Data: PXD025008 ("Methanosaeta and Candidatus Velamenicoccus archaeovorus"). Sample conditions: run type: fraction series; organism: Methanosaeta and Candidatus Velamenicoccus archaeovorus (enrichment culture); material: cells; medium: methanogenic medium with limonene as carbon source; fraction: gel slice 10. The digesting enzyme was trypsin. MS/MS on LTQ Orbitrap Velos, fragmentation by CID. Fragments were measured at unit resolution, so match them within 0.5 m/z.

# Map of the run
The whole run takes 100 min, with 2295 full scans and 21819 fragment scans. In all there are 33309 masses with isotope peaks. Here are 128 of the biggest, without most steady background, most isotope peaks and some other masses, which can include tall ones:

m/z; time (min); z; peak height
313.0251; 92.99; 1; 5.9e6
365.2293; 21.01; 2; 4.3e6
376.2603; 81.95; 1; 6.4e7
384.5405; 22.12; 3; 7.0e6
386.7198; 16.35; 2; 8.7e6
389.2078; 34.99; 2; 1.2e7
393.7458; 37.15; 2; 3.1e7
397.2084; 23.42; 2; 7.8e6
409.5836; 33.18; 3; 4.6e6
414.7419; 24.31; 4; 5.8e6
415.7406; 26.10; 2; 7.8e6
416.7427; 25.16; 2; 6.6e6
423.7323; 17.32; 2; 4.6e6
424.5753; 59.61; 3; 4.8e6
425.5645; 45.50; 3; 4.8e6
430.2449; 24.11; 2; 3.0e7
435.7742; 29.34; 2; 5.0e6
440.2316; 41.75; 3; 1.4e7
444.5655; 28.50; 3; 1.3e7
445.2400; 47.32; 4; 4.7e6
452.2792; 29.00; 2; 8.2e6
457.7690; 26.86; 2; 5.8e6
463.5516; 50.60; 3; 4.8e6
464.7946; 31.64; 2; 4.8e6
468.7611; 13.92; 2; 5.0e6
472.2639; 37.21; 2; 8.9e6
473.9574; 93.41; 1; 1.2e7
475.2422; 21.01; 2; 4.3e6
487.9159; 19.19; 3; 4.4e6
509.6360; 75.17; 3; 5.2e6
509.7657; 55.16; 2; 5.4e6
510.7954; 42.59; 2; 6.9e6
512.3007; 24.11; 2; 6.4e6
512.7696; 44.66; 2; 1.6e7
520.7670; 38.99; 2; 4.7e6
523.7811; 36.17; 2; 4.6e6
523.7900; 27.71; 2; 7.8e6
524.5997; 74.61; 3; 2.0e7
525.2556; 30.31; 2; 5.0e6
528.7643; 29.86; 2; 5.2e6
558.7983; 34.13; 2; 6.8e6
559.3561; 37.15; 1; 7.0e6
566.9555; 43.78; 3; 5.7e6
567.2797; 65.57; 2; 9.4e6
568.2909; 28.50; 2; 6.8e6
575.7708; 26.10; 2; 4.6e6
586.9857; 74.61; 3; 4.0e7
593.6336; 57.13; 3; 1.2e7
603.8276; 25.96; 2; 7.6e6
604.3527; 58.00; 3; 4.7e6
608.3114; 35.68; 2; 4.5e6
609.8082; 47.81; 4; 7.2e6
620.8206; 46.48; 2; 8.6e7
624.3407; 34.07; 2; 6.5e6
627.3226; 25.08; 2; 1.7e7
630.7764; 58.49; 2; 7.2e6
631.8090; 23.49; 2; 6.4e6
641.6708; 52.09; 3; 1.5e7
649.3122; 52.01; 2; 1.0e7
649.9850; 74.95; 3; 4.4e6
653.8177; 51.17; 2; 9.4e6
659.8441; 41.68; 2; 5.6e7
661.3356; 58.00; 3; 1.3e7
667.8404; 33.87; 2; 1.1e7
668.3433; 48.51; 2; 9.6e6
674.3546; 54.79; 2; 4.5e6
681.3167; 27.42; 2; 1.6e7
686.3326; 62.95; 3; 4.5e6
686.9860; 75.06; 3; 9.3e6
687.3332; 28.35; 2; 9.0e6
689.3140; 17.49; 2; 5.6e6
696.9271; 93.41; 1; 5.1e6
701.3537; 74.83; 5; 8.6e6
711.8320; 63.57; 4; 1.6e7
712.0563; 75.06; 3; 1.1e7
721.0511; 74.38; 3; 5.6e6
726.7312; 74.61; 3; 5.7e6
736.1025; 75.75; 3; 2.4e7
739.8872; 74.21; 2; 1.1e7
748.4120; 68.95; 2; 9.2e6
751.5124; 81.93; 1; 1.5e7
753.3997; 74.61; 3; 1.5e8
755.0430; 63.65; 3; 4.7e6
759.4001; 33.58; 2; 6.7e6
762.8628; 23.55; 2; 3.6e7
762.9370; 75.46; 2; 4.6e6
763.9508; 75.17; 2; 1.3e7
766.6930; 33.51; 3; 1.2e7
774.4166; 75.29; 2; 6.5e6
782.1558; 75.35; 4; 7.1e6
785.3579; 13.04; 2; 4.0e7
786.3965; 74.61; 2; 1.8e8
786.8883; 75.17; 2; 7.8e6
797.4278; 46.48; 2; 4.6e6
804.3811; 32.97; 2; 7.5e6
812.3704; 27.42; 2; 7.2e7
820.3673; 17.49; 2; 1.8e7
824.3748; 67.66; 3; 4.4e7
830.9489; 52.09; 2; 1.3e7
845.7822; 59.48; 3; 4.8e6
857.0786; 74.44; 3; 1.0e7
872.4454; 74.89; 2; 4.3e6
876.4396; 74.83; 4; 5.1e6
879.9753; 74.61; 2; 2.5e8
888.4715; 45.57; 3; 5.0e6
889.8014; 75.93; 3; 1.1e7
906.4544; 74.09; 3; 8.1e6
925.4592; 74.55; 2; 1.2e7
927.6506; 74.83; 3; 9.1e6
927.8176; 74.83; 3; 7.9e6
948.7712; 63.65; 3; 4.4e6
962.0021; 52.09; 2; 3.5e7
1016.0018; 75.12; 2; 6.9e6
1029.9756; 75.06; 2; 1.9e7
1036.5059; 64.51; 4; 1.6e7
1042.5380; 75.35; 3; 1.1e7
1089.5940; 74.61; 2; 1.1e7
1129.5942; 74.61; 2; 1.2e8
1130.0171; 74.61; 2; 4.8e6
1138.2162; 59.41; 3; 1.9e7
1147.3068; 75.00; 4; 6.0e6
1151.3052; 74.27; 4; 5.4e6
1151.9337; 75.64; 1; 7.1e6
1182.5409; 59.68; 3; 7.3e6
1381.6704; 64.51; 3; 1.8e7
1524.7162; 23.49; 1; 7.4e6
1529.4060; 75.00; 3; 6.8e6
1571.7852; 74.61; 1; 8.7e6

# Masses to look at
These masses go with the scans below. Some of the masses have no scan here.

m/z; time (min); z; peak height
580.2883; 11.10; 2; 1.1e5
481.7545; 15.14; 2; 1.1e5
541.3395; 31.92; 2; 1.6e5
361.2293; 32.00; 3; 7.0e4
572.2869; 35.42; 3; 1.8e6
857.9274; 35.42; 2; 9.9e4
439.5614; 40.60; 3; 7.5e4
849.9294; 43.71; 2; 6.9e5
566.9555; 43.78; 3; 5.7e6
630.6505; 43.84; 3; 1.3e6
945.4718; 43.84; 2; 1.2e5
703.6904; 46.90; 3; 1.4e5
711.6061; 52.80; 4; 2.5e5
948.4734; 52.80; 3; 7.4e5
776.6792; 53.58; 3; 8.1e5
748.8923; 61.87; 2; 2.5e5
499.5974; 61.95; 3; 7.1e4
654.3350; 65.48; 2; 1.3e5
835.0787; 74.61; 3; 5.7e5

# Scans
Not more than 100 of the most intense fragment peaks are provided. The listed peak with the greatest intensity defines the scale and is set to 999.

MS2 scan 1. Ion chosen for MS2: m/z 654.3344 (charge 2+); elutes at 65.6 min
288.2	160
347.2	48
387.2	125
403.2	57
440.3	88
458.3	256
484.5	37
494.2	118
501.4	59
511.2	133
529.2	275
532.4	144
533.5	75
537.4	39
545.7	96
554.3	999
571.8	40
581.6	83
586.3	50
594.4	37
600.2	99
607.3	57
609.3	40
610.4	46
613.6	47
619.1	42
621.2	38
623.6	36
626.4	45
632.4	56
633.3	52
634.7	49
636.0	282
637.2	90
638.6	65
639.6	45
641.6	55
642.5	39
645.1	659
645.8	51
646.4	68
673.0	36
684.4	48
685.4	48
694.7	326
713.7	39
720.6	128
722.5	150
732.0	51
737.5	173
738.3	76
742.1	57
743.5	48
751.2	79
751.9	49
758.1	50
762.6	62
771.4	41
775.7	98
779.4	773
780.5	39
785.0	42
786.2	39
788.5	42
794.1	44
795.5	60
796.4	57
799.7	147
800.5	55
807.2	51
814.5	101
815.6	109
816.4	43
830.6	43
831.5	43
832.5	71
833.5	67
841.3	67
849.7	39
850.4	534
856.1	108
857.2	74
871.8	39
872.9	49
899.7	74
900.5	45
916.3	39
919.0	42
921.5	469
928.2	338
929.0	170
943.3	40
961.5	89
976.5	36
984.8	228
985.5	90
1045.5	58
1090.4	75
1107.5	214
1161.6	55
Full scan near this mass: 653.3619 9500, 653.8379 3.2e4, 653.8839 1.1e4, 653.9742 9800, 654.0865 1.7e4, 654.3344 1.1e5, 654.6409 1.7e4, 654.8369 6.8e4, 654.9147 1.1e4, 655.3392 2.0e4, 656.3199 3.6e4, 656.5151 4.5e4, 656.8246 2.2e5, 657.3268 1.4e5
Annotation: {"y3": 347.2, "y4": 494.2, "y5": 607.3, "y6": 722.5, "y7": 779.4, "y8": 850.4, "y9": 921.5, "y10": 1107.5, "y10++": 554.3, "b3": 387.2, "b4": 458.3, "b5": 529.2, "b6": 586.3, "b8": 814.5, "b9": 961.5, "b11": 1161.6, "y8-H2O": 832.5, "b4-H2O": 440.3, "b5-H2O": 511.2, "precursor-H2O++": 645.1, "y7 13C": 780.5}
Possible identities:
1) SLWAAGDLFEAK (prob. 99%)

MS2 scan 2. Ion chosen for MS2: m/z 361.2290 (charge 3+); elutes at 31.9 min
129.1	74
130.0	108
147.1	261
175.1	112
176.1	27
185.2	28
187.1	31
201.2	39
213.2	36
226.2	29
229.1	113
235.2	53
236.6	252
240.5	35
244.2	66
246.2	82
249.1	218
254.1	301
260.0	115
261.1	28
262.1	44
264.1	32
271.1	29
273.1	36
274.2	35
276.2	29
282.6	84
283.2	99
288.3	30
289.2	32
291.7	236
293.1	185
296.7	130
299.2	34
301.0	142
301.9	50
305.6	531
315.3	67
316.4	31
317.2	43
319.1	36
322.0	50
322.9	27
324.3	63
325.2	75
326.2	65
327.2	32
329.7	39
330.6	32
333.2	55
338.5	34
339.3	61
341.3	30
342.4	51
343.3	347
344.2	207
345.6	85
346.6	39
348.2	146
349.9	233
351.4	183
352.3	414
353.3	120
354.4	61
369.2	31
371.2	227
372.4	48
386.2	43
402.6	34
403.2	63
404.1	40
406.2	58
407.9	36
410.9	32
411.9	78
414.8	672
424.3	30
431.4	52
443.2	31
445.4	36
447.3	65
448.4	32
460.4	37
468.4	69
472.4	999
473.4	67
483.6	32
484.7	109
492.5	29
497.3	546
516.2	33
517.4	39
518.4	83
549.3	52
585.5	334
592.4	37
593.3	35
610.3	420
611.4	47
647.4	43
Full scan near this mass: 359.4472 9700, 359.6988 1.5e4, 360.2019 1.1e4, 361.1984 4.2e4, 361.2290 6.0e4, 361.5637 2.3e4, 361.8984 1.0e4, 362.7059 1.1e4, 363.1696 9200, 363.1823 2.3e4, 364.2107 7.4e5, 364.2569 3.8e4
Annotation: {"y1": 147.1, "y4": 472.4, "y4++": 236.6, "y5": 585.5, "y5++": 293.1, "y7++": 414.8, "b2": 254.1, "b3": 369.2, "b4": 497.3, "b4++": 249.1, "b5": 610.3, "b5++": 305.6, "b5-H2O++": 296.7, "a2": 226.2, "y4 13C": 473.4, "b5 13C": 611.4}
Possible identities:
1) RPDQIIVLK (prob. 99%)

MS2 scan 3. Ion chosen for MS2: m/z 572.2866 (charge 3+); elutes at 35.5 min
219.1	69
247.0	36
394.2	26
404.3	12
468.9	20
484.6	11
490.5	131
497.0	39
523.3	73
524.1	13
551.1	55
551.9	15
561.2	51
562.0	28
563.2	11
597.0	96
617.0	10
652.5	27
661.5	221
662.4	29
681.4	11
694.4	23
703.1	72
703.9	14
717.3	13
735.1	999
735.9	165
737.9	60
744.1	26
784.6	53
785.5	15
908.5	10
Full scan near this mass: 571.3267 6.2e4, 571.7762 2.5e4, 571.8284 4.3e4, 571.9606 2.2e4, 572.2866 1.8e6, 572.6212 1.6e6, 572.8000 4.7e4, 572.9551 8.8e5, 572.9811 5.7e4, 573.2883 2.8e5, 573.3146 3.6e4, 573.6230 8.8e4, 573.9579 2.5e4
Annotation: {"y5": 694.4, "y9++": 497.0, "y11++": 597.0, "y12++": 661.5, "y13++": 735.1, "y13+++": 490.5, "y14++": 784.6, "b2": 247.0, "b3": 394.2, "b4": 523.3, "b9": 908.5, "y12-H2O++": 652.5, "a2": 219.1}
Possible identities:
1) FVM[+15.9949]EAEGGAIEVYRK (prob. 99%)

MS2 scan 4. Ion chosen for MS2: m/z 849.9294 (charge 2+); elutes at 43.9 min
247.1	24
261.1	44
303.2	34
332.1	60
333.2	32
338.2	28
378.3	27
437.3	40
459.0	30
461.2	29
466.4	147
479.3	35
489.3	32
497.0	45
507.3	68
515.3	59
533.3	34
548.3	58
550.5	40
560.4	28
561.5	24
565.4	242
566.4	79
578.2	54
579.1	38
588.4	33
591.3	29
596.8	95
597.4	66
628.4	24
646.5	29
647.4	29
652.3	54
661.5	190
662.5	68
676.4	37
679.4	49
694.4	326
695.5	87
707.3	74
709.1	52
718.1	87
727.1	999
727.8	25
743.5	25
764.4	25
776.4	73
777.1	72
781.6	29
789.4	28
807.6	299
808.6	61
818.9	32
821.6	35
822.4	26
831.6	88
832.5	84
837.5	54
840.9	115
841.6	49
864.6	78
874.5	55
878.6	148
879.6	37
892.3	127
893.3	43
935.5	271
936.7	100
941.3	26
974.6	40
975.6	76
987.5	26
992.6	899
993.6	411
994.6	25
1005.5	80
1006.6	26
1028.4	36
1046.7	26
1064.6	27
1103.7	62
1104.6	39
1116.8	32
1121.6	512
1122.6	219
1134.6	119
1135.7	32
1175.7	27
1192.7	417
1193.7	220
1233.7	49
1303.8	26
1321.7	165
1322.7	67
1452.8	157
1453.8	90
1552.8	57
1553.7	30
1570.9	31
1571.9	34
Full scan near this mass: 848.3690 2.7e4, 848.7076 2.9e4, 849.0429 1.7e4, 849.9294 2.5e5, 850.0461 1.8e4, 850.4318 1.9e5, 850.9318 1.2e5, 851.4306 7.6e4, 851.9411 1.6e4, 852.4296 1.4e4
Against scan 3, the neutral mass is about 15.99 Da lighter. Shared peaks include that scan's b2, y5, y11++ and y12++. Moved by the same mass, divided by the ion's charge: that scan's b3 to 378.3, b4 to 507.3, y13++ to 727.1, y14++ to 776.4.
Annotation: {"y2": 303.2, "y3": 466.4, "y4": 565.4, "y5": 694.4, "y6": 807.6, "y7": 878.6, "y8": 935.5, "y9": 992.6, "y10": 1121.6, "y11": 1192.7, "y11++": 596.8, "y12": 1321.7, "y12++": 661.5, "y13": 1452.8, "y13++": 727.1, "y14++": 776.4, "b2": 247.1, "b3": 378.3, "b4": 507.3, "b6": 707.3, "b7": 764.4, "b10": 1005.5, "b11": 1134.6, "b12": 1233.7, "b14": 1552.8, "y4-NH3": 548.3, "y5-H2O": 676.4, "y9-H2O": 974.6, "y9-NH3": 975.6, "y10-H2O": 1103.7, "y11-NH3": 1175.7, "y12-H2O": 1303.8, "y13-H2O++": 718.1, "b4-H2O": 489.3, "b5-H2O": 560.4, "b9-H2O": 874.5, "b10-H2O": 987.5, "a4": 479.3, "a6": 679.4, "precursor-H2O++": 840.9, "y4 13C": 566.4, "y5 13C": 695.5, "y6 13C": 808.6, "y7 13C": 879.6, "y8 13C": 936.7, "y9 13C": 993.6, "b10 13C": 1006.6, "y10 13C": 1122.6, "b11 13C": 1135.7, "y11 13C": 1193.7, "y12 13C": 1322.7, "y13 13C": 1453.8, "b14 13C": 1553.7}
Possible identities:
1) FVMEAEGGAIEVYRK (prob. 99%)

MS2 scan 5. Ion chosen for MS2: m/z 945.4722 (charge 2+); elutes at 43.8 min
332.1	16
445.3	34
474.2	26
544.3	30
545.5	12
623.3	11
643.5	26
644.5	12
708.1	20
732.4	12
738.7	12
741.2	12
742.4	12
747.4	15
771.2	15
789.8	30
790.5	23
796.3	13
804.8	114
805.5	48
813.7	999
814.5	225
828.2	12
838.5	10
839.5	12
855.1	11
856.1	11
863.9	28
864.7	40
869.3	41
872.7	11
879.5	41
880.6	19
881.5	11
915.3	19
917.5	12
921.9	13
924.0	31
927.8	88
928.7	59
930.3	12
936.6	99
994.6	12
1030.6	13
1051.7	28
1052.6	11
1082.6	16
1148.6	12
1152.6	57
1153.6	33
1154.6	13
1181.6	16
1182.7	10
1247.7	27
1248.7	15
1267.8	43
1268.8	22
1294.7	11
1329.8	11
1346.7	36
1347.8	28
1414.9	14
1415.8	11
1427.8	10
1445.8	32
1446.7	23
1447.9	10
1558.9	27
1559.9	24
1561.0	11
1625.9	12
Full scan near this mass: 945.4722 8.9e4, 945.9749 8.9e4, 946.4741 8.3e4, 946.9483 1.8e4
Annotation: {"y4": 445.3, "y5": 544.3, "y6": 643.5, "y10": 1051.7, "y11": 1152.6, "y12": 1267.8, "y13++": 708.1, "y15++": 813.7, "b11": 1247.7, "b12": 1346.7, "b13": 1445.8, "b14": 1558.9, "y15-H2O++": 804.8, "precursor-H2O++": 936.6, "y5 13C": 545.5, "y6 13C": 644.5, "y10 13C": 1052.6, "y11 13C": 1153.6, "b11 13C": 1248.7, "y12 13C": 1268.8, "b12 13C": 1347.8, "b13 13C": 1446.7, "b14 13C": 1559.9}
Possible identities:
1) YTPNFDTGDHVVVINAK (prob. 99%)

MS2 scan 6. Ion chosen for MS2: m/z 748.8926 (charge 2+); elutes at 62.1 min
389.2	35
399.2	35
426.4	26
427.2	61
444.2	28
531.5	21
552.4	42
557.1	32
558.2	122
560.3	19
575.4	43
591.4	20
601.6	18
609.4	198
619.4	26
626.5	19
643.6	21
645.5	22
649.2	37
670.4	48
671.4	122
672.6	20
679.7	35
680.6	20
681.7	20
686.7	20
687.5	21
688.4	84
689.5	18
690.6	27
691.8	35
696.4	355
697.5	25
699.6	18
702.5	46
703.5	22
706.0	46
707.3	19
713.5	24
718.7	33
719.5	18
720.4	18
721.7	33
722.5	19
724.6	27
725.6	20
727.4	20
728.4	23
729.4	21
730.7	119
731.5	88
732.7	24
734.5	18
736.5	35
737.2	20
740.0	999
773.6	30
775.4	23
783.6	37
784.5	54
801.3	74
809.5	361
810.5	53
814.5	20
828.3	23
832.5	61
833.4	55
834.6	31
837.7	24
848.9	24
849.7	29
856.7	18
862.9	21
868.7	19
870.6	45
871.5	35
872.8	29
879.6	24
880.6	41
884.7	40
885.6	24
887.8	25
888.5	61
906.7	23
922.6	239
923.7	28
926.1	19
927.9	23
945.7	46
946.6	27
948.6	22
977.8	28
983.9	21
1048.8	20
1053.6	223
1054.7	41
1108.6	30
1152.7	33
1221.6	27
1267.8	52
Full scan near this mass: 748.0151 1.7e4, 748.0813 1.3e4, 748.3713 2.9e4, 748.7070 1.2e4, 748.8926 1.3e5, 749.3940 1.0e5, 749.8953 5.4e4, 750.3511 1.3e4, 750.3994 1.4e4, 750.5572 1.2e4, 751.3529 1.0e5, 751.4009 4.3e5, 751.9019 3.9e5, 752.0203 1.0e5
Annotation: {"y3": 389.2, "y4": 552.4, "y5": 609.4, "y6": 696.4, "y7": 809.5, "y8": 922.6, "y9": 1053.6, "y10": 1152.7, "y11": 1267.8, "b4": 444.2, "b5": 575.4, "b6": 688.4, "b8": 888.5, "b10": 1108.6, "b11": 1221.6, "b4-NH3": 427.2, "b5-NH3": 558.2, "b6-H2O": 670.4, "b6-NH3": 671.4, "b7-H2O": 783.6, "b7-NH3": 784.5, "b8-H2O": 870.6, "precursor-H2O++": 740.0, "b6 13C": 689.5, "y6 13C": 697.5, "y7 13C": 810.5, "y8 13C": 923.7, "y9 13C": 1054.7}
Possible identities:
1) QTDVMIISGYLTR (prob. 99%)

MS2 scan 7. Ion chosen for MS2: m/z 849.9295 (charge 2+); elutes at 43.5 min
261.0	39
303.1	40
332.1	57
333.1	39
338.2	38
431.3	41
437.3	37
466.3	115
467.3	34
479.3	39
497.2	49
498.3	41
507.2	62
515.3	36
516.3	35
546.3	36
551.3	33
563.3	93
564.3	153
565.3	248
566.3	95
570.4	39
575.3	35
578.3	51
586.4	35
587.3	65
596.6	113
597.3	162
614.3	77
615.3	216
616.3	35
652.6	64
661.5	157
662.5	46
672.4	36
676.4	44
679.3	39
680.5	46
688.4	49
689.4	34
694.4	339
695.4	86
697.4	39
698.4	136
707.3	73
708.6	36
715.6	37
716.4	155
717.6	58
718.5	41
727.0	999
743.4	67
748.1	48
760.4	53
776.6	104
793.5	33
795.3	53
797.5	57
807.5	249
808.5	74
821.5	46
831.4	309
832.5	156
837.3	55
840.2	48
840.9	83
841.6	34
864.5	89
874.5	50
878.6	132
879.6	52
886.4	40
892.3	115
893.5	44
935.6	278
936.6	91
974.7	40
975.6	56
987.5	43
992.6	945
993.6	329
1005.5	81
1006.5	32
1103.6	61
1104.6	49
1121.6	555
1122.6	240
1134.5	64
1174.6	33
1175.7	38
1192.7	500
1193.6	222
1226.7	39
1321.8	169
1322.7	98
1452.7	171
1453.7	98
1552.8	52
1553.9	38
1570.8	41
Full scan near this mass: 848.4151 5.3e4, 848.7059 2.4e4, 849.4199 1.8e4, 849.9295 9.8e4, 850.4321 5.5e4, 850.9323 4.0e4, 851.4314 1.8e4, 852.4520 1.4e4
The same precursor as scan 4 and at about the same time. Recurring here: scan 4's y9, y10, y11, y12, y12++, y13, y13++ and y14++.
Annotation: {"y2": 303.1, "y3": 466.3, "y4": 565.3, "y5": 694.4, "y6": 807.5, "y7": 878.6, "y8": 935.6, "y9": 992.6, "y10": 1121.6, "y11": 1192.7, "y12": 1321.8, "y12++": 661.5, "y13": 1452.7, "y13++": 727.0, "y14++": 776.6, "b4": 507.2, "b5": 578.3, "b6": 707.3, "b8": 821.5, "b9": 892.3, "b10": 1005.5, "b11": 1134.5, "b14": 1552.8, "y5-H2O": 676.4, "y9-NH3": 975.6, "y10-H2O": 1103.6, "y11-H2O": 1174.6, "b9-H2O": 874.5, "b10-H2O": 987.5, "a4": 479.3, "a6": 679.3, "precursor-H2O++": 840.9, "y3 13C": 467.3, "y4 13C": 566.3, "y5 13C": 695.4, "y6 13C": 808.5, "y7 13C": 879.6, "y8 13C": 936.6, "y9 13C": 993.6, "b10 13C": 1006.5, "y10 13C": 1122.6, "y11 13C": 1193.6, "y12 13C": 1322.7, "y13 13C": 1453.7, "b14 13C": 1553.9}
Possible identities:
1) FVMEAEGGAIEVYRK (prob. 99%)

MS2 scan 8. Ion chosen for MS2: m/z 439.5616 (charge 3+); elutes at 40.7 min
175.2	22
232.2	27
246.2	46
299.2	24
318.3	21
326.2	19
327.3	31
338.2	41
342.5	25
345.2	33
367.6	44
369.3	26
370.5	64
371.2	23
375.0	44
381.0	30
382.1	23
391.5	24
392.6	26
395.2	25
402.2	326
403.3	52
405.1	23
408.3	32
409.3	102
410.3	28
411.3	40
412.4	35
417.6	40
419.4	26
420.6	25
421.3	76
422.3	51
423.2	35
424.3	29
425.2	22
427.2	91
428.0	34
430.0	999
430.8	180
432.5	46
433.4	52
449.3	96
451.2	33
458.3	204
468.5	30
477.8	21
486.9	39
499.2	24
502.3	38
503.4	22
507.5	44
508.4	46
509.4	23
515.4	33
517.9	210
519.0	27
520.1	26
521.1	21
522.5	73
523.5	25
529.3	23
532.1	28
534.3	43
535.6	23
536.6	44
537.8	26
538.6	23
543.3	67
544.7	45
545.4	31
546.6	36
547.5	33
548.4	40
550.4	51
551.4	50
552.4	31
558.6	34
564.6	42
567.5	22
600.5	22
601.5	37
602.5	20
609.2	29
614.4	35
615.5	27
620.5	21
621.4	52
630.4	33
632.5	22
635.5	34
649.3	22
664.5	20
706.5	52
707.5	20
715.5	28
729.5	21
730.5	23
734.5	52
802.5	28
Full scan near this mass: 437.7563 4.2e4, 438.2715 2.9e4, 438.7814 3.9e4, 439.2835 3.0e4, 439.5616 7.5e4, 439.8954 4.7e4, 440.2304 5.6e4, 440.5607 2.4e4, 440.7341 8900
Annotation: {"y1": 175.2, "y2": 232.2, "y3": 345.2, "y4": 402.2, "y5": 515.4, "b4": 529.3, "b8-H2O++": 449.3, "y9++ or a3": 430.0, "b3 or b8++": 458.3, "y4 13C": 403.3}
Possible identities:
1) WRDAADSLGLGR (prob. 99%)

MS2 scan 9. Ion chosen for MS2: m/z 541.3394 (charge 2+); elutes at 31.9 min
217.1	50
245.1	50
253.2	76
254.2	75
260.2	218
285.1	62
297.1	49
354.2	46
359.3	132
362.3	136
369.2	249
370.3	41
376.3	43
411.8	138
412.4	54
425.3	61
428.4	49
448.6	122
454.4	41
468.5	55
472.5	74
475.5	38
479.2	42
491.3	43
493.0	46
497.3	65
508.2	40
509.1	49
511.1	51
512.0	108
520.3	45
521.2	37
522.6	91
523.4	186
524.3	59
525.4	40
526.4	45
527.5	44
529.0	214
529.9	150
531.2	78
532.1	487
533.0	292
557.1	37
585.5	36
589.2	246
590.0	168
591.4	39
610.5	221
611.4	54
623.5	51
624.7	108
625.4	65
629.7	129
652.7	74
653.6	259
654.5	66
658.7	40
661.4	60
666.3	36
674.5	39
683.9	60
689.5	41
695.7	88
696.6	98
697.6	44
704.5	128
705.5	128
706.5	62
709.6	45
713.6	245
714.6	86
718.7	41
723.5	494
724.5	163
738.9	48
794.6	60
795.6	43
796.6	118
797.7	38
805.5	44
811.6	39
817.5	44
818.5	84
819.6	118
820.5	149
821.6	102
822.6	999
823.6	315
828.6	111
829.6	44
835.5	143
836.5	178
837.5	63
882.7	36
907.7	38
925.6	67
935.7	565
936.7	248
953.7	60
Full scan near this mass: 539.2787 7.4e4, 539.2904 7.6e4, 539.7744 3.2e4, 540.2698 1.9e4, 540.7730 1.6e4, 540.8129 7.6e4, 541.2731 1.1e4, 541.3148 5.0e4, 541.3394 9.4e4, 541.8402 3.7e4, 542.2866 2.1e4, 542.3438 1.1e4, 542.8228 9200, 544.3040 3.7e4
The same neutral mass as scan 2, in a different charge state and at about the same time. The peaks in common include scan 2's b3, b4, b5, y4 and y5.
Annotation: {"y2": 260.2, "y3": 359.3, "y4": 472.5, "y5": 585.5, "y6": 713.6, "y7": 828.6, "y8": 925.6, "b3": 369.2, "b4": 497.3, "b5": 610.5, "b6": 723.5, "b6++": 362.3, "b7": 822.6, "b8": 935.7, "y6-NH3": 696.6, "b4-H2O": 479.2, "b6-H2O": 705.5, "b7-NH3": 805.5, "precursor-H2O++": 532.1, "b3 13C": 370.3, "b5 13C": 611.4, "y6-NH3 13C": 697.6, "y6 13C": 714.6, "b6 13C": 724.5, "b7 13C": 823.6, "y7 13C": 829.6, "b8 13C": 936.7}
Possible identities:
1) RPDQIIVLK (prob. 99%)

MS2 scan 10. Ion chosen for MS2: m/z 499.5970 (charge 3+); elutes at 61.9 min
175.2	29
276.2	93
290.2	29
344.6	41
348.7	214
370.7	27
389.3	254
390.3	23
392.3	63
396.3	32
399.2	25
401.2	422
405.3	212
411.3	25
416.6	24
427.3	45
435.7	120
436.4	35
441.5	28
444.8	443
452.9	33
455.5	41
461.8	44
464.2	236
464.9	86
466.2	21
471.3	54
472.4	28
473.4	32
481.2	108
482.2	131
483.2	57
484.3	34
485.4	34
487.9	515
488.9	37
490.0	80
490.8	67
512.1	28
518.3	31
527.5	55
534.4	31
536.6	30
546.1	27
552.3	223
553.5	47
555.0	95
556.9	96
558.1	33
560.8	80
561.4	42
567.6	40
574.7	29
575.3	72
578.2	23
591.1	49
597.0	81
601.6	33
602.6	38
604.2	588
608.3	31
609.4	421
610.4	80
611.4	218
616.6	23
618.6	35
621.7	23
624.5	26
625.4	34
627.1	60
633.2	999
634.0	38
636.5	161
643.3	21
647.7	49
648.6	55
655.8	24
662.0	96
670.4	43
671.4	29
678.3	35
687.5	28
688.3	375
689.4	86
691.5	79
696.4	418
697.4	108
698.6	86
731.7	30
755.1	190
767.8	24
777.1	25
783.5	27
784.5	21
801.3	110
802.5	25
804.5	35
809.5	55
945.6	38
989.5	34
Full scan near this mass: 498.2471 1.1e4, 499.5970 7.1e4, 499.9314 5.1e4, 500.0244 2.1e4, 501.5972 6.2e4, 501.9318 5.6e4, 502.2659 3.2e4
The same neutral mass as scan 6, in a different charge state and at about the same time. The peaks in common include that scan's b5, b6, y3, y4, y5, y6 and y7.
Annotation: {"y1": 175.2, "y2": 276.2, "y3": 389.3, "y4": 552.3, "y5": 609.4, "y6": 696.4, "y6++": 348.7, "y7": 809.5, "y7++": 405.3, "y8++": 461.8, "b5": 575.3, "b6": 688.3, "b7": 801.3, "b7++": 401.2, "b8++": 444.8, "b9": 945.6, "b10++": 555.0, "b11++": 611.4, "b12++": 662.0, "b8-H2O++": 435.7, "b9-H2O++": 464.2, "y3 13C": 390.3, "y4 13C": 553.5, "y5 13C": 610.4, "b6 13C": 689.4, "y6 13C": 697.4, "b7 13C": 802.5}
Possible identities:
1) QTDVMIISGYLTR (prob. 99%)

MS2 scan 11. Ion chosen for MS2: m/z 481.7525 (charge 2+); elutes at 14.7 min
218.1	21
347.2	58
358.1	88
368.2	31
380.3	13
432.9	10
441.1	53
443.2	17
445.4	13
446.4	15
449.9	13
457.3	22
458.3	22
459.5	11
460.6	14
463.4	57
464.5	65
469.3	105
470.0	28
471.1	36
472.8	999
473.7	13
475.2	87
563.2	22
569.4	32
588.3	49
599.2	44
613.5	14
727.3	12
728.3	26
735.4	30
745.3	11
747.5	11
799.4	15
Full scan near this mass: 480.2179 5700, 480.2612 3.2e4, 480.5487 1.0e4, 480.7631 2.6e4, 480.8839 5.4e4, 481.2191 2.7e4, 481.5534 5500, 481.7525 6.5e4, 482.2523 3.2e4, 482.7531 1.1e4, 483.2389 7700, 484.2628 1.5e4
Annotation: {"y2": 218.1, "y4": 475.2, "y6": 735.4, "y6++": 368.2, "b6": 745.3, "y4-H2O": 457.3, "y4-NH3": 458.3, "b3-NH3": 358.1, "b4-NH3": 471.1, "b6-NH3": 728.3, "precursor-H2O++": 472.8}
Possible identities:
1) QVM[+15.9949]LQEAK (prob. 95%)

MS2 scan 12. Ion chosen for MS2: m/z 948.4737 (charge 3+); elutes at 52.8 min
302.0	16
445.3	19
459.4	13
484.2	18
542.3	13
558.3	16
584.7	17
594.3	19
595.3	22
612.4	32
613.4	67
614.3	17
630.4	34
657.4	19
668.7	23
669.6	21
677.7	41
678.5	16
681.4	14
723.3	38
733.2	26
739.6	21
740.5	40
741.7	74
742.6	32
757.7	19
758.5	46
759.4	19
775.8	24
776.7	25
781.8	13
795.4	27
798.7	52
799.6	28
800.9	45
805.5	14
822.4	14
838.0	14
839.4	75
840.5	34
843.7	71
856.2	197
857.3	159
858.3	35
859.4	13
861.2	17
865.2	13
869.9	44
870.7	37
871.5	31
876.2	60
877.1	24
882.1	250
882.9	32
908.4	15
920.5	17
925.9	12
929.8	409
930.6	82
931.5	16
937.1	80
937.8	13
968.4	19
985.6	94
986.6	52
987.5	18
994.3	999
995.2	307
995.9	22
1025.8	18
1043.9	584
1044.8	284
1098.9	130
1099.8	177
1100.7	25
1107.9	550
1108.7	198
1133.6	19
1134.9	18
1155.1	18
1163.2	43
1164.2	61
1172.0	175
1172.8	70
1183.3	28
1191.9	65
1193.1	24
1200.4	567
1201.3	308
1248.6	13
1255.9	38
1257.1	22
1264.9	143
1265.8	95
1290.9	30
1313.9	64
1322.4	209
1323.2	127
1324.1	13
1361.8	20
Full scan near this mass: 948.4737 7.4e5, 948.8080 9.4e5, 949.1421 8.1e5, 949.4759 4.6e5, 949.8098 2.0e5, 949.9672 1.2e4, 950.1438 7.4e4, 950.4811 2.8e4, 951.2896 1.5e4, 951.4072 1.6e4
Annotation: {"y15++": 798.7, "y16++": 856.2, "y17++": 929.8, "y18++": 994.3, "y20++": 1107.9, "y21++": 1172.0, "y22++": 1200.4, "y23++": 1264.9, "y24++": 1322.4, "y24+++": 882.1, "b6": 630.4, "b7": 758.5, "b12": 1361.8, "b8-H2O": 839.4, "y19++ or b19++": 1043.9, "b7 13C": 759.4, "b8-H2O 13C": 840.5}
Possible identities:
1) SLDEGQQVEFDIEQGPKGEQAVNVVK (prob. 99%)

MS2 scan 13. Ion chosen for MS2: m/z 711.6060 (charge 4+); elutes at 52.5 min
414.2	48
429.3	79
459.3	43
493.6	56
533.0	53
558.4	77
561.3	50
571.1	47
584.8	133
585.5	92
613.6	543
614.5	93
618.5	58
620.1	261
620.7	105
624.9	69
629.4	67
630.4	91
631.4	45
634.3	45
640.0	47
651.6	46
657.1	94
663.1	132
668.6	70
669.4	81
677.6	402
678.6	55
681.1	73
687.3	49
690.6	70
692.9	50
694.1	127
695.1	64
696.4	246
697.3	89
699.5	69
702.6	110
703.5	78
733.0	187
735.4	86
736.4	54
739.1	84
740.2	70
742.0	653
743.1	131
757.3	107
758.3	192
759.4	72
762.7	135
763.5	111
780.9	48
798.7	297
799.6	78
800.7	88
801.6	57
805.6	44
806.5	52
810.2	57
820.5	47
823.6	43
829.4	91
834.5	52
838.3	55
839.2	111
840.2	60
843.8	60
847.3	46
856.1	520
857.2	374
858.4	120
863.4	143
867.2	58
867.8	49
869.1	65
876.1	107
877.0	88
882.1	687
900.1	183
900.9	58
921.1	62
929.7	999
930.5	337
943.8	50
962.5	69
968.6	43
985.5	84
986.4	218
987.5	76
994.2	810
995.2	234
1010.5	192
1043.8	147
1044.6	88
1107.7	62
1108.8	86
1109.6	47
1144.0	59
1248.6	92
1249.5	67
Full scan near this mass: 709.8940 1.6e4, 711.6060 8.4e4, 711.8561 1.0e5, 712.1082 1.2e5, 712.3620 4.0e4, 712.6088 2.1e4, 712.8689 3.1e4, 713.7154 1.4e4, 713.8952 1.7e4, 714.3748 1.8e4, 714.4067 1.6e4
The same neutral mass as scan 12, in a different charge state and at about the same time. Shared peaks include that scan's b6, b7, y15++, y16++, y17++, y18++ and y24+++.
Annotation: {"y4": 459.3, "y5": 558.4, "y6": 629.4, "y7": 757.3, "y11++": 584.8, "y12++": 613.6, "y13++": 677.6, "y14++": 742.0, "y15++": 798.7, "y16++": 856.1, "y17++": 929.7, "y18++": 994.2, "y19+++": 696.4, "y24+++": 882.1, "b6": 630.4, "b7": 758.3, "b9": 986.4, "b11": 1248.6, "y22+++ or b14-H2O++": 800.7, "b15-H2O++ or a8": 829.4, "y19++ or b19++": 1043.8, "b6 13C": 631.4, "b7 13C": 759.4, "b9 13C": 987.5, "b11 13C": 1249.5}
Possible identities:
1) SLDEGQQVEFDIEQGPKGEQAVNVVK (prob. 99%)

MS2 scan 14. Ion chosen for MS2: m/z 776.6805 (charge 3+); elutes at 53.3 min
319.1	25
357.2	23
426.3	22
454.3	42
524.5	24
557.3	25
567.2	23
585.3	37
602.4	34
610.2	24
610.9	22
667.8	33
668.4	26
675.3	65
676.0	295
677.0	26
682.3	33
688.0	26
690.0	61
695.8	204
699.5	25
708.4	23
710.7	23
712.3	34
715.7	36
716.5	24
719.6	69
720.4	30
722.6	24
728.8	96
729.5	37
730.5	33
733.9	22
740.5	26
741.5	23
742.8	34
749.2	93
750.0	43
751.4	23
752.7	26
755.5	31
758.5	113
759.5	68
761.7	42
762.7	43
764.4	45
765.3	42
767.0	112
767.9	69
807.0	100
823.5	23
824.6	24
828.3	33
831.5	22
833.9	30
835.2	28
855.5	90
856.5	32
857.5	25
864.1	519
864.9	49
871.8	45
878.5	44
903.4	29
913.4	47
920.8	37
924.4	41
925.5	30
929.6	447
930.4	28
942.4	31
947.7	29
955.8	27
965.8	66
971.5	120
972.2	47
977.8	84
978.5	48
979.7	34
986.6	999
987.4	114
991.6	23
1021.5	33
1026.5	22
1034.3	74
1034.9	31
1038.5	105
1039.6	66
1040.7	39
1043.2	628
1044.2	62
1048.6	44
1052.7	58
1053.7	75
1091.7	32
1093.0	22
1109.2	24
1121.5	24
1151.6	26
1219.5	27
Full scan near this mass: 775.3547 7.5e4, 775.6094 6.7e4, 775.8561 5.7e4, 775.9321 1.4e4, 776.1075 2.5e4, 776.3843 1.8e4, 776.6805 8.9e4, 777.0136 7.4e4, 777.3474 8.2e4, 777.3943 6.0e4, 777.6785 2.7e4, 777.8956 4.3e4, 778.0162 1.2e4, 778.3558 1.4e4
Annotation: {"y8": 991.6, "y9": 1048.6, "y11": 1219.5, "y13++": 749.2, "y14++": 807.0, "y15++": 864.1, "y16++": 929.6, "y17++": 986.6, "y18++": 1043.2, "y18+++": 695.8, "y19+++": 728.8, "b4": 357.2, "b8": 831.5, "y17-H2O++ or y17-NH3++": 977.8}
Possible identities:
1) SGVLNMNDYDGNGYYFN[+0.9840]AGKK (prob. 80%)
2) SGVLNMNDYDGN[+0.9840]GYYFNAGKK (prob. 10%)

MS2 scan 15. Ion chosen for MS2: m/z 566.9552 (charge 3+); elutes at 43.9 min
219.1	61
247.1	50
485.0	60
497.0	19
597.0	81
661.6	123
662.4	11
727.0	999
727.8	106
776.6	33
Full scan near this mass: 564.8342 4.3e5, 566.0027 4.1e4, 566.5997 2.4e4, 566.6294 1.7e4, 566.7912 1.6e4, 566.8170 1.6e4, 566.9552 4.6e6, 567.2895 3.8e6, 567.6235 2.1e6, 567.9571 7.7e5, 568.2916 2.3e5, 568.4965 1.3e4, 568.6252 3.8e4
The same neutral mass as scan 4, at another charge and at about the same time. Shared peaks include scan 4's b2, y11++, y12++, y13++ and y14++.
Annotation: {"y11++": 597.0, "y12++": 661.6, "y13++": 727.0, "y13+++": 485.0, "y14++": 776.6, "b2": 247.1, "a2": 219.1}
Possible identities:
1) FVMEAEGGAIEVYRK (prob. 90%)

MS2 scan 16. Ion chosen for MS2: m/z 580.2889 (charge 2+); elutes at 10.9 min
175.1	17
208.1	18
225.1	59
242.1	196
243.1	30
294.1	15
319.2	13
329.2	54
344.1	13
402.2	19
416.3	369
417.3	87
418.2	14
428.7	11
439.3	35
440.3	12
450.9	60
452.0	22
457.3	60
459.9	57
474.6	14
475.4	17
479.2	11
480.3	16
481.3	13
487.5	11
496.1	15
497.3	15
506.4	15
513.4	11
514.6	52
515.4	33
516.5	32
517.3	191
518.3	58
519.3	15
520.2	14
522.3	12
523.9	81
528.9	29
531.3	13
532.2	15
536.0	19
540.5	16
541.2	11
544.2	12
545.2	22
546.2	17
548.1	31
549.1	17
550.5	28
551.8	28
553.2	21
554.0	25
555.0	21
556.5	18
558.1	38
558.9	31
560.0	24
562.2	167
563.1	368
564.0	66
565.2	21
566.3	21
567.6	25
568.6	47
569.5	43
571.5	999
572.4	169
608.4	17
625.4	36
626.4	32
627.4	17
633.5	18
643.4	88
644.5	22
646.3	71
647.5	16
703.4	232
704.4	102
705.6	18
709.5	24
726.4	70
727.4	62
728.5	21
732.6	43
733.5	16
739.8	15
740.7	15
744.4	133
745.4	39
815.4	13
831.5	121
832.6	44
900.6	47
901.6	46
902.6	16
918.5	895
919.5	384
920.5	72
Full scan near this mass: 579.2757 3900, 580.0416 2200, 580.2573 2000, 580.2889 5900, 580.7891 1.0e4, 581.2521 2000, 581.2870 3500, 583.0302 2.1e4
Annotation: {"y4": 416.3, "y5": 517.3, "y6": 646.3, "y7": 703.4, "y8": 831.5, "y9": 918.5, "y10++": 523.9, "b2": 242.1, "b3": 329.2, "b4": 457.3, "b6": 643.4, "b7": 744.4, "y9-H2O": 900.6, "b2-NH3": 225.1, "b4-H2O": 439.3, "b6-H2O": 625.4, "b7-H2O": 726.4, "precursor-H2O++": 571.5, "y4 13C": 417.3, "y5 13C": 518.3, "b6 13C": 644.5, "y6 13C": 647.5, "y7 13C": 704.4, "b7 13C": 745.4, "y8 13C": 832.6, "y9 13C": 919.5}
Possible identities:
1) LQSQGETPGSR (prob. 99%)

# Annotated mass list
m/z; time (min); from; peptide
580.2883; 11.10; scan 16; LQSQGETPGSR
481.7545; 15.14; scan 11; QVM[+15.9949]LQEAK
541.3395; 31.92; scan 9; RPDQIIVLK
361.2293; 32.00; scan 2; RPDQIIVLK
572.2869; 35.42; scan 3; FVM[+15.9949]EAEGGAIEVYRK
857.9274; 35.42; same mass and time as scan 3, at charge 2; FVM[+15.9949]EAEGGAIEVYRK
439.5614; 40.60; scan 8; WRDAADSLGLGR
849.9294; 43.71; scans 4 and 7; FVMEAEGGAIEVYRK
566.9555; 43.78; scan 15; FVMEAEGGAIEVYRK
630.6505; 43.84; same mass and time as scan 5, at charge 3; YTPNFDTGDHVVVINAK
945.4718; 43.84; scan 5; YTPNFDTGDHVVVINAK
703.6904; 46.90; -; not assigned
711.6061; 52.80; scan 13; SLDEGQQVEFDIEQGPKGEQAVNVVK
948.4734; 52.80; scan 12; SLDEGQQVEFDIEQGPKGEQAVNVVK
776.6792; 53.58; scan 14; SGVLNMNDYDGNGYYFN[+0.9840]AGKK (site uncertain)
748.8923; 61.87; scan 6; QTDVMIISGYLTR
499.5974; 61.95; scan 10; QTDVMIISGYLTR
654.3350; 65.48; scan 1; SLWAAGDLFEAK
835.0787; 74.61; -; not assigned